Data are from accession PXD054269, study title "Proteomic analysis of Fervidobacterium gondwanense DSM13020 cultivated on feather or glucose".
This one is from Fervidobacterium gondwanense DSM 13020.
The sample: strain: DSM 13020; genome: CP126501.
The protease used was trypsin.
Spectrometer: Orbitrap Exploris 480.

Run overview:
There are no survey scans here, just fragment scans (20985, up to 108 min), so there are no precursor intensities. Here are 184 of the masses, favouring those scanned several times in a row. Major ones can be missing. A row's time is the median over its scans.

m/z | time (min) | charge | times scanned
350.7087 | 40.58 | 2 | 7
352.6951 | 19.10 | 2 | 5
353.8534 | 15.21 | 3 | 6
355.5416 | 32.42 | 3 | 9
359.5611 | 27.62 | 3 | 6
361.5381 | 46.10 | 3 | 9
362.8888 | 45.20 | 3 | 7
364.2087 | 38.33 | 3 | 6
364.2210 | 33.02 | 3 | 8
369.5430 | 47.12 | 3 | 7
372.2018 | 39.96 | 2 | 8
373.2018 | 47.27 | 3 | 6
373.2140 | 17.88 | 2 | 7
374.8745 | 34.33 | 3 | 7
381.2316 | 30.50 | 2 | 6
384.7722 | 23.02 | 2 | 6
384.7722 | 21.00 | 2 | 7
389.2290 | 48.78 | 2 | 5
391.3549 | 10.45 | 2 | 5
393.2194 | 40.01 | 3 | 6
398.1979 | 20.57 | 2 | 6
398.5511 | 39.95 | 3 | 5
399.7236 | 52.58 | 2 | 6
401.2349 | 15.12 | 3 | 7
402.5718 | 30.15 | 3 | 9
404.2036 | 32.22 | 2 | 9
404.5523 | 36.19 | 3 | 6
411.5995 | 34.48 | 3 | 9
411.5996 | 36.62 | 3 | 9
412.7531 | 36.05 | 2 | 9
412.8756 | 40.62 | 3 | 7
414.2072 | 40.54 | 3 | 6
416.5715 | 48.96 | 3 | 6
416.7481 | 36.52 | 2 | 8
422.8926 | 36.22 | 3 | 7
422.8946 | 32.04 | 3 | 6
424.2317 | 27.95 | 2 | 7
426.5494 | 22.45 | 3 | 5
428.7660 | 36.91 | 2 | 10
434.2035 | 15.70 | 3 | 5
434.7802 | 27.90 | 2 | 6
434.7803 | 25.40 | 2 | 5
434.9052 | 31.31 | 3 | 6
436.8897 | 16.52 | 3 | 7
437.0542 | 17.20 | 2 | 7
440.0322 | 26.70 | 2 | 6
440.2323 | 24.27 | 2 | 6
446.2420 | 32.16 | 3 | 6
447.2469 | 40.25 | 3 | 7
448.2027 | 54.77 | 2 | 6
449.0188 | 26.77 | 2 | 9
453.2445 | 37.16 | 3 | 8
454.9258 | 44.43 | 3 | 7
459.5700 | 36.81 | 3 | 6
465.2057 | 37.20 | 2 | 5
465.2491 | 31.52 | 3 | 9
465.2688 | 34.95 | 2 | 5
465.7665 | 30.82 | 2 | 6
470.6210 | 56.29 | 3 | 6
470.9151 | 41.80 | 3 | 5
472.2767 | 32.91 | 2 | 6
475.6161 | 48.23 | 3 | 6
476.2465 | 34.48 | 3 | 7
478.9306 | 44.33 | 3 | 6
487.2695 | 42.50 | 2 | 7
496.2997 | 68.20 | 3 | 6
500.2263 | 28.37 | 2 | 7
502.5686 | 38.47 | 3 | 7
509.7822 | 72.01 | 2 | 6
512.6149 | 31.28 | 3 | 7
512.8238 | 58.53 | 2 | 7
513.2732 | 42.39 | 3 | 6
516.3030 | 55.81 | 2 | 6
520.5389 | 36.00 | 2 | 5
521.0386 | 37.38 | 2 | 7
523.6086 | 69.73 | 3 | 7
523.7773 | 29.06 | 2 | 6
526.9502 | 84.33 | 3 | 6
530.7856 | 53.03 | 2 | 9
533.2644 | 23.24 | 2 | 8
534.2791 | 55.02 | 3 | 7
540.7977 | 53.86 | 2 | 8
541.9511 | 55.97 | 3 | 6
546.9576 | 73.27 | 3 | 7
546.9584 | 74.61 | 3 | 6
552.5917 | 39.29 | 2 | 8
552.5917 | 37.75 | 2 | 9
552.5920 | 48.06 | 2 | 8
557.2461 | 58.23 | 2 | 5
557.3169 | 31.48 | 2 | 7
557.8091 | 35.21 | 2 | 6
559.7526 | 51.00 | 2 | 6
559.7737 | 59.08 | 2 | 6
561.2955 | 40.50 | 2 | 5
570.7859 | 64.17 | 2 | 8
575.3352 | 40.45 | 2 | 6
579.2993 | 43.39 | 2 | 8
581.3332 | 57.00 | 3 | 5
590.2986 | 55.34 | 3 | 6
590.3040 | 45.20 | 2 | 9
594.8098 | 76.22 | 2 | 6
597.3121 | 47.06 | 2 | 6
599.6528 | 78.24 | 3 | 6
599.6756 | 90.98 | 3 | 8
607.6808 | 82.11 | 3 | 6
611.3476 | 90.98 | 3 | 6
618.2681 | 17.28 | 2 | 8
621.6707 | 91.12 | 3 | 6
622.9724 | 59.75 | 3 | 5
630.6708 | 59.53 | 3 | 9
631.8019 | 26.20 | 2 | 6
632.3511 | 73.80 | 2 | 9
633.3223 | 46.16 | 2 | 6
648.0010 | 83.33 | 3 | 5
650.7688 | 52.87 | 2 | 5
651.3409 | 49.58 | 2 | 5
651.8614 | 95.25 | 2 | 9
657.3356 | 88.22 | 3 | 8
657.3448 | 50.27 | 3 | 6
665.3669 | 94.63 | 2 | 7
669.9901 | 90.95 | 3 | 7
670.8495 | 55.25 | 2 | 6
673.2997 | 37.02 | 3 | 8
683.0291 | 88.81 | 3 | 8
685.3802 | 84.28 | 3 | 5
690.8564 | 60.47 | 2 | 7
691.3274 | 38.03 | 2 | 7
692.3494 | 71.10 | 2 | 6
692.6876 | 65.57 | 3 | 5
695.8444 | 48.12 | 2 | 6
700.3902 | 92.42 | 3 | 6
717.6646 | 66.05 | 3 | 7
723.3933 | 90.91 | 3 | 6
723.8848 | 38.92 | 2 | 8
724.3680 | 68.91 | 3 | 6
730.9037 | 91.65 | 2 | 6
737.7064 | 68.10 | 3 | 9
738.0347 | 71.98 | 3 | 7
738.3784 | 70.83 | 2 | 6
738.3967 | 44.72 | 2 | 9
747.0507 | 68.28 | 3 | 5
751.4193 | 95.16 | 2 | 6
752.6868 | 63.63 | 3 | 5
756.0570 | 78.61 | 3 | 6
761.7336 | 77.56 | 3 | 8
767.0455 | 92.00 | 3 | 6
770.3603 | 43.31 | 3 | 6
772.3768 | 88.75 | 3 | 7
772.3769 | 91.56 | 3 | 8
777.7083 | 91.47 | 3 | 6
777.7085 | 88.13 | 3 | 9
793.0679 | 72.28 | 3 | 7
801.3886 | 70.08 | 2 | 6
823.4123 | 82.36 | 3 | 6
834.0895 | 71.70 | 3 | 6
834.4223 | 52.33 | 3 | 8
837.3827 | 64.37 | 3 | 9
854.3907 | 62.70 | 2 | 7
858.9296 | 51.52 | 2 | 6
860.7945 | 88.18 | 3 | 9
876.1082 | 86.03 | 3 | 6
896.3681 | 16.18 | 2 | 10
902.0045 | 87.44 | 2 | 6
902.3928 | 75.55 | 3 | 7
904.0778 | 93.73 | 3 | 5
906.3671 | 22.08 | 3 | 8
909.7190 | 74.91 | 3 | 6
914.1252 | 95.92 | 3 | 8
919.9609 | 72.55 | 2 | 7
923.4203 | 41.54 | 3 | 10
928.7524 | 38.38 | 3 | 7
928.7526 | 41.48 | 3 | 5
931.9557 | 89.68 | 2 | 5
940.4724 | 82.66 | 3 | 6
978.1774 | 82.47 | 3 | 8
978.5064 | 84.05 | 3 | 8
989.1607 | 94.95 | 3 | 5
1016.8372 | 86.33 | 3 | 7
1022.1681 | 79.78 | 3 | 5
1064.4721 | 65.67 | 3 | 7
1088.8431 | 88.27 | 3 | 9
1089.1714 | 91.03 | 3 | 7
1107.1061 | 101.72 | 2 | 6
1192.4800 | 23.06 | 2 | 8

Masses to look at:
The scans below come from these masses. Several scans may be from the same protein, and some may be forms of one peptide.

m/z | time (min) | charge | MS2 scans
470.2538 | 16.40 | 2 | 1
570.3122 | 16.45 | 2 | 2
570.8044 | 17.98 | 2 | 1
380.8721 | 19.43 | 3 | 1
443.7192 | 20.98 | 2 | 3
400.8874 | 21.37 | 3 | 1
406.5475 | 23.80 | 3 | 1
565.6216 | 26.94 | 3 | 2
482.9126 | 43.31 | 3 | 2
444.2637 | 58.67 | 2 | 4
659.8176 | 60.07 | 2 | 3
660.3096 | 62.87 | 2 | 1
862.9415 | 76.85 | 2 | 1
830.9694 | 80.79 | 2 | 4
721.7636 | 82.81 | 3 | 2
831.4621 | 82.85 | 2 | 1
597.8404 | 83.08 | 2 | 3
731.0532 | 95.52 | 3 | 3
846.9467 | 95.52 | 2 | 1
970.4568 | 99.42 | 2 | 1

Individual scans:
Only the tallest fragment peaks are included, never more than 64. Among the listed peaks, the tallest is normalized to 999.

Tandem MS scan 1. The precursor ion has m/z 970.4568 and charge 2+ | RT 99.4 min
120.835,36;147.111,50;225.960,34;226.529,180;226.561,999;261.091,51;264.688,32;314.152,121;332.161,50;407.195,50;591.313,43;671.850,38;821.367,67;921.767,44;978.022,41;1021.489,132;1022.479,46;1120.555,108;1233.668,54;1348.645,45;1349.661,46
Best candidate: MSIMEDIVSLDDALMEK
Probability correct: 99%
Source protein: Elongation factor G (SAMN02745226_00200, A0A1M7RV98)
Fragment ions: 147.111 y1, 314.152 b3-H2O, 332.161 b3, 407.195 y3, 591.313 y5, 821.367 y7, 1021.489 y9, 1120.555 y10, 1348.645 y12

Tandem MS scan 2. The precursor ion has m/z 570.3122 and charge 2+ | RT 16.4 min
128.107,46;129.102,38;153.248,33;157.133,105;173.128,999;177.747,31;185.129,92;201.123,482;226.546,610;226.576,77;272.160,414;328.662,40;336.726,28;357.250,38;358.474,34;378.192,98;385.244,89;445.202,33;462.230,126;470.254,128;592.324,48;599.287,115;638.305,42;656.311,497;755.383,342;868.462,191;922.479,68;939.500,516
Best candidate: TVALVGHNGSGK
Probability correct: 99%
Source protein: Elongation factor G (SAMN02745226_00200, A0A1M7RV98)
Fragment ions: 129.102 y1-H2O, 157.133 internal AL-CO, 173.128 a2, 185.129 internal AL, 201.123 b2, 272.160 b3, 328.662 y7++, 357.250 a4, 378.192 y8++, 385.244 b4, 445.202 y5-NH3, 462.230 y5, 470.254 y10++, 599.287 y6, 638.305 y7-H2O, 656.311 y7, 755.383 y8, 868.462 y9, 922.479 y10-NH3, 939.500 y10

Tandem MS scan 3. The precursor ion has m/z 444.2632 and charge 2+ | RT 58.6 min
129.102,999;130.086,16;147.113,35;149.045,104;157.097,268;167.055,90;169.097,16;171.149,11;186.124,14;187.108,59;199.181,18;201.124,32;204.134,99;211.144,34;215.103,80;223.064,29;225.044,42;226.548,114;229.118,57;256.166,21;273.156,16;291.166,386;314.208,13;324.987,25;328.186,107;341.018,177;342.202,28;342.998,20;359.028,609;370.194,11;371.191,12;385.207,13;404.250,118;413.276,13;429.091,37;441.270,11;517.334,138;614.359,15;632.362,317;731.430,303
Best candidate: GVVDLISGK
Probability correct: 99%
Source protein: Elongation factor G (SAMN02745226_00200, A0A1M7RV98)
Fragment ions: 129.102 a2, 130.086 y1-NH3, 147.113 y1, 157.097 b2, 186.124 y2-H2O, 187.108 y2-NH3, 201.124 internal IS, 204.134 y2, 215.103 internal VD, 229.118 internal DL, 256.166 b3, 273.156 y3-H2O, 291.166 y3, 314.208 internal LIS, 328.186 internal VDL, 342.202 internal DLI, 371.191 b4, 404.250 y4, 441.270 internal VDLI, 517.334 y5, 632.362 y6, 731.430 y7

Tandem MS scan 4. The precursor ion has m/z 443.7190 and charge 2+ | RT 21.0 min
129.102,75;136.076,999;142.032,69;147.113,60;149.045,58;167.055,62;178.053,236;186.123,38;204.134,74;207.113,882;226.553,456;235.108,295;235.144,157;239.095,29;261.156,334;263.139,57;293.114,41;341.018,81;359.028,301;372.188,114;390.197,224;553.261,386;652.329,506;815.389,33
Best candidate: AYVYEGGK
Probability correct: 99%
Source protein: Elongation factor G (SAMN02745226_00200, A0A1M7RV98)
Fragment ions: 129.102 y1-H2O, 136.076 imm. Y, 147.113 y1, 186.123 y2-H2O, 204.134 y2, 207.113 a2, 235.108 b2, 235.144 internal YV-CO, 261.156 y3, 263.139 internal YV, 293.114 internal YE, 372.188 y4-H2O, 390.197 y4, 553.261 y5, 652.329 y6, 815.389 y7

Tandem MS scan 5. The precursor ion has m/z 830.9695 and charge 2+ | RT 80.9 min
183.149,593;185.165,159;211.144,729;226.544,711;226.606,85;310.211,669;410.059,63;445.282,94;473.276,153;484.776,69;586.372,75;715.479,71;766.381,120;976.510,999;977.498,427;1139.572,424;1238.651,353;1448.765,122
Best candidate: IVPIVYPIGQEASFK
Probability correct: 90%
Source protein: Elongation factor G (SAMN02745226_00200, A0A1M7RV98)
Fragment ions: 183.149 internal PI-CO, 185.165 a2, 211.144 internal PI, 310.211 b3, 473.276 internal PIVY, 766.381 y7, 976.510 y9, 1139.572 y10, 1238.651 y11, 1448.765 y13

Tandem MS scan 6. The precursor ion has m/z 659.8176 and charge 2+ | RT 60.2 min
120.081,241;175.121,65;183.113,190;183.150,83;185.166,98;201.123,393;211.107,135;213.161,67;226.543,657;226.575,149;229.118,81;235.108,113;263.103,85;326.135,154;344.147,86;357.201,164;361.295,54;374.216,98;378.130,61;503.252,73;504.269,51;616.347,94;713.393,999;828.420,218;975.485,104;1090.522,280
Best candidate: EVDFDPIEAQR
Probability correct: 99%
Source protein: Elongation factor G (SAMN02745226_00200, A0A1M7RV98)
Fragment ions: 120.081 imm. F, 175.121 y1, 201.123 a2, 211.107 b2-H2O, 229.118 b2, 235.108 internal DF-CO, 263.103 internal DF, 326.135 b3-H2O, 344.147 b3, 357.201 y6++, 374.216 y3, 378.130 internal DFD, 503.252 y4, 616.347 y5, 713.393 y6, 828.420 y7, 975.485 y8, 1090.522 y9

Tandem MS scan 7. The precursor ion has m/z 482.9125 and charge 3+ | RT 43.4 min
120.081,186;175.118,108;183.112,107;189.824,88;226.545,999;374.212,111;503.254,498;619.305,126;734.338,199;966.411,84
Relative to scan 6, the neutral mass is about 128.10 Da heavier. Shared peaks include scan 6's y1, y3 and y4.
Best candidate: KEVDFDPIEAQR
Probability correct: 90%
Source protein: Elongation factor G (SAMN02745226_00200, A0A1M7RV98)
Fragment ions: 120.081 imm. F, 175.118 y1, 374.212 y3, 503.254 y4, 619.305 b5, 734.338 b6

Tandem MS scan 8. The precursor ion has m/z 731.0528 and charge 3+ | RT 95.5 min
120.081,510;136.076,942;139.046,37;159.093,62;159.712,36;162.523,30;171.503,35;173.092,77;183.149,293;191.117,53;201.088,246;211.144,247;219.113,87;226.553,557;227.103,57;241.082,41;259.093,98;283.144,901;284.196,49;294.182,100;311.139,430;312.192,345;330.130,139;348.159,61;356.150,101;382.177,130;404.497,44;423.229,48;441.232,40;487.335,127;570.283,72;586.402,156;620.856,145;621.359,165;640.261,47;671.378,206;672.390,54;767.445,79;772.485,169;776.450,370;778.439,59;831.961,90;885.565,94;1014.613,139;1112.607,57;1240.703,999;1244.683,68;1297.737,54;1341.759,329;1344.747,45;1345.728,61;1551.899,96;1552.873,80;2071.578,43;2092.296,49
Best candidate: YFAEEPITPEELWVALRK
Probability correct: 99%
Source protein: Elongation factor G (SAMN02745226_00200, A0A1M7RV98)
Fragment ions: 120.081 imm. F, 136.076 imm. Y, 159.093 imm. W, 173.092 internal AE-CO, 183.149 internal PI-CO, 191.117 internal FA-CO, 201.088 internal AE, 211.144 internal PI, 219.113 internal FA, 227.103 internal EP, 241.082 internal EE-H2O, 259.093 internal EE, 283.144 a2, 284.196 internal VAL, 294.182 internal PIT-H2O, 311.139 b2, 312.192 internal PIT, 330.130 internal AEE, 382.177 b3, 441.232 internal EPIT, 487.335 y4, 586.402 y5, 620.856 y10++, 621.359 y10++ iso1, 640.261 b5, 671.378 y11++, 767.445 y13-H2O++, 772.485 y6, 776.450 y13++, 831.961 y14-H2O++, 885.565 y7, 1014.613 y8, 1240.703 y10, 1341.759 y11, 1551.899 y13

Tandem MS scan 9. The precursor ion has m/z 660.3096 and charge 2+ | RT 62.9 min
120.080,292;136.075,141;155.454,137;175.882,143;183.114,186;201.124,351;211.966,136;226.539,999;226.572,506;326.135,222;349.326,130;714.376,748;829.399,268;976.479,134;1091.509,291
Against scan 6, the neutral mass is about 0.98 Da heavier. Moved by the same mass: that scan's y6 to 714.376, y7 to 829.399, y8 to 976.479, y9 to 1091.509.
Best candidate: EVDFDPIEAQ[Deamidated]R
Probability correct: 80%
Source protein: Elongation factor G (SAMN02745226_00200, A0A1M7RV98), if the peptide is right
Fragment ions: 120.080 imm. F, 201.124 a2, 326.135 b3-H2O, 714.376 y6, 829.399 y7, 976.479 y8, 1091.509 y9

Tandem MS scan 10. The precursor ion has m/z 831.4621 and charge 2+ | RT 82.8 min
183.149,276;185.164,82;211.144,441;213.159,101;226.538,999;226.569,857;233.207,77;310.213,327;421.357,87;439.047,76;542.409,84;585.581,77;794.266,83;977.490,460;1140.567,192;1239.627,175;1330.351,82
Relative to scan 5, this peptide measures about 0.99 Da heavier. Shared peaks include scan 5's b3. Moved by the same mass: scan 5's y9 to 977.490, y10 to 1140.567, y11 to 1239.627.
Best candidate: IVPIVYPIGQ[Deamidated]EASFK
Probability correct: 80%
Source protein: Elongation factor G (SAMN02745226_00200, A0A1M7RV98), if the peptide is right
Fragment ions: 185.164 a2, 213.159 b2, 310.213 b3, 977.490 y9, 1140.567 y10, 1239.627 y11

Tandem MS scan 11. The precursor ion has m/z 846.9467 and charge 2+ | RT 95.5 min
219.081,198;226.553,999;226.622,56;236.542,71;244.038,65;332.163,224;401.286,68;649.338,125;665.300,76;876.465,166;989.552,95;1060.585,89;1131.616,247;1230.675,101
Best candidate: SMLMVAALNLGGMGVTK
Probability correct: 99%
Source protein: Elongation factor G (SAMN02745226_00200, A0A1M7RV98)
Fragment ions: 219.081 b2, 332.163 b3, 649.338 y7, 876.465 y9, 989.552 y10, 1060.585 y11, 1131.616 y12, 1230.675 y13

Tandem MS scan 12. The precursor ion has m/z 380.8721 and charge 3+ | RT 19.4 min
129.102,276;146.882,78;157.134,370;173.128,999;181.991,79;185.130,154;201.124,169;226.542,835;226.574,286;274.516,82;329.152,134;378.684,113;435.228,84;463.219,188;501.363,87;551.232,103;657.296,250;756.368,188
Relative to scan 2, the neutral mass is about 0.98 Da heavier. Recurring here: scan 2's b2. Moved by the same mass, divided by the ion's charge: that scan's y5 to 463.219, y7 to 657.296, y7++ to 329.152, y8 to 756.368, y8++ to 378.684.
Best candidate: TVALVGHN[Deamidated]GSGK
Probability correct: 85%
Source protein: Elongation factor G (SAMN02745226_00200, A0A1M7RV98)
Fragment ions: 129.102 y1-H2O, 157.134 internal AL-CO, 173.128 a2, 185.130 internal AL, 201.124 b2, 329.152 y7++, 378.684 y8++, 435.228 y9++, 463.219 y5, 657.296 y7, 756.368 y8

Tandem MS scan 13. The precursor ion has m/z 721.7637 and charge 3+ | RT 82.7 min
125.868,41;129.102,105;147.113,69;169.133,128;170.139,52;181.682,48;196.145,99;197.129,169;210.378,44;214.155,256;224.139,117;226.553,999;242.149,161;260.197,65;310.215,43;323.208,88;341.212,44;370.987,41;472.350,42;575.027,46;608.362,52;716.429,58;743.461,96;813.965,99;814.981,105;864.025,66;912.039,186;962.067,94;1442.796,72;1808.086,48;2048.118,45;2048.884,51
Best candidate: QIVPVLAGSAEKNIGVDVLLK
Probability correct: 90%
Source protein: Elongation factor G (SAMN02745226_00200, A0A1M7RV98)
Fragment ions: 129.102 y1-H2O, 147.113 y1, 214.155 a2, 224.139 b2-H2O, 242.149 b2, 260.197 y2, 323.208 b3-H2O, 341.212 b3, 472.350 y4, 608.362 y18+++, 743.461 y7, 813.965 y16++, 912.039 y18++, 1442.796 y14

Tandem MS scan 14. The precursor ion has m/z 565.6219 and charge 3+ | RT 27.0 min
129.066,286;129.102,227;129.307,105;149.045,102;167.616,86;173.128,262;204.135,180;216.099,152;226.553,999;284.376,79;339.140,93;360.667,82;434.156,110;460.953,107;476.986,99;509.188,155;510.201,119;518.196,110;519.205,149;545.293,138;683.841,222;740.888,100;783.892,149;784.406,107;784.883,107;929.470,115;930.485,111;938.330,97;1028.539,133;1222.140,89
Best candidate: GASINSHVGTFKYEGK
Probability correct: 90%
Source protein: Elongation factor G (SAMN02745226_00200, A0A1M7RV98)
Fragment ions: 129.066 b2, 129.102 y1-H2O, 204.135 y2, 216.099 b3, 339.140 internal NSH, 683.841 y12++, 783.892 y14++, 929.470 y8, 1028.539 y9

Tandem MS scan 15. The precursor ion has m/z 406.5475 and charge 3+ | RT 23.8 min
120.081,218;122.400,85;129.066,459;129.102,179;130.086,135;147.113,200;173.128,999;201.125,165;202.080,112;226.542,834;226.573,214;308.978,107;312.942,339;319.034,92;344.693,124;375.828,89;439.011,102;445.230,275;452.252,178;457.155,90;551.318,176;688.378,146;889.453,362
Relative to scan 14, the neutral mass is about 477.22 Da lighter. The peaks in common include that scan's b2. Moved by the same mass, divided by the ion's charge: scan 14's y8 to 452.252 (y4 here), y9 to 551.318 (y5 here), y12++ to 445.230 (y8++ here).
Best candidate: GASINSHVGTFK
Probability correct: 99%
Source protein: Elongation factor G (SAMN02745226_00200, A0A1M7RV98)
Fragment ions: 120.081 imm. F, 129.066 b2, 129.102 y1-H2O, 130.086 y1-NH3, 147.113 y1, 173.128 internal SI-CO, 201.125 internal SI, 344.693 y6++, 445.230 y8++, 452.252 y4, 551.318 y5, 688.378 y6, 889.453 y8

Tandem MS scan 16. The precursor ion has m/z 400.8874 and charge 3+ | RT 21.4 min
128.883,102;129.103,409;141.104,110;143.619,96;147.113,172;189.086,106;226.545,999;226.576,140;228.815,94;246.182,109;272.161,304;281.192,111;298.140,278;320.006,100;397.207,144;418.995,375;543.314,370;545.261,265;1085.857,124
Best candidate: AKETDIPAEVK
Probability correct: 90%
Source protein: Elongation factor G (SAMN02745226_00200, A0A1M7RV98)
Fragment ions: 129.103 y1-H2O, 147.113 y1, 246.182 y2, 272.161 y5++, 298.140 internal PAE, 397.207 internal DIPA, 543.314 y5, 545.261 b5

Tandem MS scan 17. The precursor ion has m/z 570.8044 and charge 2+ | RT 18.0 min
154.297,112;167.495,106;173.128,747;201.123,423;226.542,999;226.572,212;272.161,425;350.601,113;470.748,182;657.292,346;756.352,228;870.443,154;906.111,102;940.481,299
The same neutral mass as scan 12, in a different charge state. The peaks in common include that scan's b2, y7 and y8.
Best candidate: TVALVGHN[Deamidated]GSGK
Probability correct: 80%
Source protein: Elongation factor G (SAMN02745226_00200, A0A1M7RV98), if the peptide is right
Fragment ions: 173.128 a2, 201.123 b2, 272.161 b3, 470.748 y10++, 657.292 y7, 756.352 y8, 940.481 y10

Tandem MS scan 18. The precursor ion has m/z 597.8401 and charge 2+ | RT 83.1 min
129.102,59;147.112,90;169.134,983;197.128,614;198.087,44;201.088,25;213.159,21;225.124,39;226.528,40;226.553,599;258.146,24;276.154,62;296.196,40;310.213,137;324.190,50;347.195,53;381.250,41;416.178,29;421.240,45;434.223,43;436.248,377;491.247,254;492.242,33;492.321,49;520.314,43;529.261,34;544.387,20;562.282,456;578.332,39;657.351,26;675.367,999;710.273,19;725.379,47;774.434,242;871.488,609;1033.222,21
Best candidate: [Gln->pyro-Glu]-QIVPVLAGSAEK
Probability correct: 99%
Source protein: Elongation factor G (SAMN02745226_00200, A0A1M7RV98)
Fragment ions: 129.102 y1-H2O, 147.112 y1, 197.128 a2, 201.088 internal AE, 213.159 internal IV, 225.124 b2, 258.146 y2-H2O, 276.154 y2, 296.196 a3, 310.213 internal IVP, 324.190 b3, 347.195 y3, 381.250 internal PVLA, 421.240 b4, 434.223 y4, 436.248 y9++, 491.247 y5, 492.321 a5, 520.314 b5, 562.282 y6, 657.351 y7-H2O, 675.367 y7, 774.434 y8, 871.488 y9

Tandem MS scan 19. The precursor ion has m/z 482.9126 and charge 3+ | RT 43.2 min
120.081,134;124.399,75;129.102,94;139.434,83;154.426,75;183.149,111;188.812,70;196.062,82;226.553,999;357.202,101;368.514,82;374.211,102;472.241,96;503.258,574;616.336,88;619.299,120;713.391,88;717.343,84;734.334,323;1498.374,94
The same precursor as scan 7 and at about the same time. Shared peaks include that scan's b5, b6, y3 and y4.
Best candidate: KEVDFDPIEAQR
Probability correct: 99%
Source protein: Elongation factor G (SAMN02745226_00200, A0A1M7RV98)
Fragment ions: 120.081 imm. F, 357.202 y6++, 374.211 y3, 472.241 b4, 503.258 y4, 616.336 y5, 619.299 b5, 713.391 y6, 734.334 b6

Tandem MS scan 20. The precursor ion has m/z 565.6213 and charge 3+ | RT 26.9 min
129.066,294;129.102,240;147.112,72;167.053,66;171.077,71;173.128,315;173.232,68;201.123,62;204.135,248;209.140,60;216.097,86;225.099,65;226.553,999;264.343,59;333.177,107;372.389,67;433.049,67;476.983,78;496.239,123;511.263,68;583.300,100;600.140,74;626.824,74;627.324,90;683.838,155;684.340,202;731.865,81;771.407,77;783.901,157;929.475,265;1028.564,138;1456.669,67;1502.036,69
The same precursor as scan 14 and at about the same time. Shared peaks include scan 14's b2, b3, y2, y8, y12++ and y14++.
Best candidate: GASINSHVGTFKYEGK
Probability correct: 99%
Source protein: Elongation factor G (SAMN02745226_00200, A0A1M7RV98)
Fragment ions: 129.066 b2, 129.102 y1-H2O, 147.112 y1, 204.135 y2, 216.097 b3, 333.177 y3, 496.239 y4, 583.300 y10++, 626.824 y11++, 627.324 y11++ iso1, 683.838 y12++, 684.340 y12++ iso1, 731.865 y13-NH3++, 771.407 y6, 783.901 y14++, 929.475 y8

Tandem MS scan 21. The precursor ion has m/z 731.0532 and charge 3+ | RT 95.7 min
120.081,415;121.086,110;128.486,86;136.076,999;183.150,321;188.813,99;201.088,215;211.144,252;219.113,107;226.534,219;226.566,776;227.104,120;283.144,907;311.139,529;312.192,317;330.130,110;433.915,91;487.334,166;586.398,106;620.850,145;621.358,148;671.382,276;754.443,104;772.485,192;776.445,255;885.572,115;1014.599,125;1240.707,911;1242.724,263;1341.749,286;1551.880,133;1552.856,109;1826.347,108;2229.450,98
The same precursor as scan 8 and at about the same time. Recurring here: that scan's y7, y8, y10, y10++, y11, y11++, y13 and y13++.
Best candidate: YFAEEPITPEELWVALRK
Probability correct: 99%
Source protein: Elongation factor G (SAMN02745226_00200, A0A1M7RV98)
Fragment ions: 120.081 imm. F, 121.086 imm. F iso1, 136.076 imm. Y, 183.150 internal PI-CO, 201.088 internal AE, 211.144 internal PI, 219.113 internal FA, 227.104 internal EP, 283.144 a2, 311.139 b2, 312.192 internal PIT, 330.130 internal AEE, 487.334 y4, 586.398 y5, 620.850 y10++, 671.382 y11++, 772.485 y6, 776.445 y13++, 885.572 y7, 1014.599 y8, 1240.707 y10, 1341.749 y11, 1551.880 y13

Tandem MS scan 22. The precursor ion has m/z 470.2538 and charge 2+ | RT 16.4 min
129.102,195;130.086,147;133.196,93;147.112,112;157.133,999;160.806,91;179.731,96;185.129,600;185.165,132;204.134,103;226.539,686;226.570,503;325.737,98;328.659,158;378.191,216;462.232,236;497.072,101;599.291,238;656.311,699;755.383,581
Against scan 2, this peptide measures about 200.12 Da lighter. Shared peaks include that scan's y5, y6, y7, y7++, y8 and y8++. Moved by the same mass: scan 2's b4 to 185.129 (b2 here).
Best candidate: ALVGHNGSGK
Probability correct: 99%
Source protein: Elongation factor G (SAMN02745226_00200, A0A1M7RV98)
Fragment ions: 129.102 y1-H2O, 130.086 y1-NH3, 147.112 y1, 157.133 a2, 185.129 b2, 204.134 y2, 328.659 y7++, 378.191 y8++, 462.232 y5, 599.291 y6, 656.311 y7, 755.383 y8

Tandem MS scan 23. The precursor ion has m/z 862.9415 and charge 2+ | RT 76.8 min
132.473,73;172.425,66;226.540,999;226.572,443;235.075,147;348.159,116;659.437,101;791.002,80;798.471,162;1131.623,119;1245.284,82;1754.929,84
Best candidate: SM[Oxidation]LM[Oxidation]VAALNLGGMGVTK
Probability correct: 55%
Source protein: Elongation factor G (SAMN02745226_00200, A0A1M7RV98), if the peptide is right
Fragment ions: 235.075 b2, 348.159 b3, 1131.623 y12

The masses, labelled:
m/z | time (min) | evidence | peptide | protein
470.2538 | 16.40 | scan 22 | ALVGHNGSGK | Elongation factor G (A0A1M7RV98)
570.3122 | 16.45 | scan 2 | TVALVGHNGSGK | Elongation factor G (A0A1M7RV98)
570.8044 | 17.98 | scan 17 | TVALVGHN[Deamidated]GSGK (uncertain) | Elongation factor G (A0A1M7RV98), if the peptide is right
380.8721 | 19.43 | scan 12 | TVALVGHN[Deamidated]GSGK | Elongation factor G (A0A1M7RV98)
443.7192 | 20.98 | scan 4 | AYVYEGGK | Elongation factor G (A0A1M7RV98)
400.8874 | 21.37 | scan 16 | AKETDIPAEVK | Elongation factor G (A0A1M7RV98)
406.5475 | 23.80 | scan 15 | GASINSHVGTFK | Elongation factor G (A0A1M7RV98)
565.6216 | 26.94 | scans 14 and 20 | GASINSHVGTFKYEGK | Elongation factor G (A0A1M7RV98)
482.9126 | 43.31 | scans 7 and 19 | KEVDFDPIEAQR | Elongation factor G (A0A1M7RV98)
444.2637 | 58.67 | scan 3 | GVVDLISGK | Elongation factor G (A0A1M7RV98)
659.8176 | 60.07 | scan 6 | EVDFDPIEAQR | Elongation factor G (A0A1M7RV98)
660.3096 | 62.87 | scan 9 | EVDFDPIEAQ[Deamidated]R (uncertain) | Elongation factor G (A0A1M7RV98), if the peptide is right
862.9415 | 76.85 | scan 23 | SM[Oxidation]LM[Oxidation]VAALNLGGMGVTK (uncertain) | Elongation factor G (A0A1M7RV98), if the peptide is right
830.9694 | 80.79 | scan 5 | IVPIVYPIGQEASFK | Elongation factor G (A0A1M7RV98)
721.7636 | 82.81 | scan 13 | QIVPVLAGSAEKNIGVDVLLK | Elongation factor G (A0A1M7RV98)
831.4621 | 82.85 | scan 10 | IVPIVYPIGQ[Deamidated]EASFK (uncertain) | Elongation factor G (A0A1M7RV98), if the peptide is right
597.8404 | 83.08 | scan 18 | [Gln->pyro-Glu]-QIVPVLAGSAEK | Elongation factor G (A0A1M7RV98)
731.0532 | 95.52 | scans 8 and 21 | YFAEEPITPEELWVALRK | Elongation factor G (A0A1M7RV98)
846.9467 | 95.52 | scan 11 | SMLMVAALNLGGMGVTK | Elongation factor G (A0A1M7RV98)
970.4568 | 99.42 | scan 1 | MSIMEDIVSLDDALMEK | Elongation factor G (A0A1M7RV98)

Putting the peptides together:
- Scans 1, 2, 3, 4, 5, 6, 7, 8, 11, 12, 13, 14, 15, 16, 18, 19, 20, 21 and 22: 15 peptides of Elongation factor G (SAMN02745226_00200, A0A1M7RV98). These scans cover residues 8-64, 148-190, 198-232 and 238-258 of its 685 residues. Scans 9, 10, 17 and 23 may belong here too.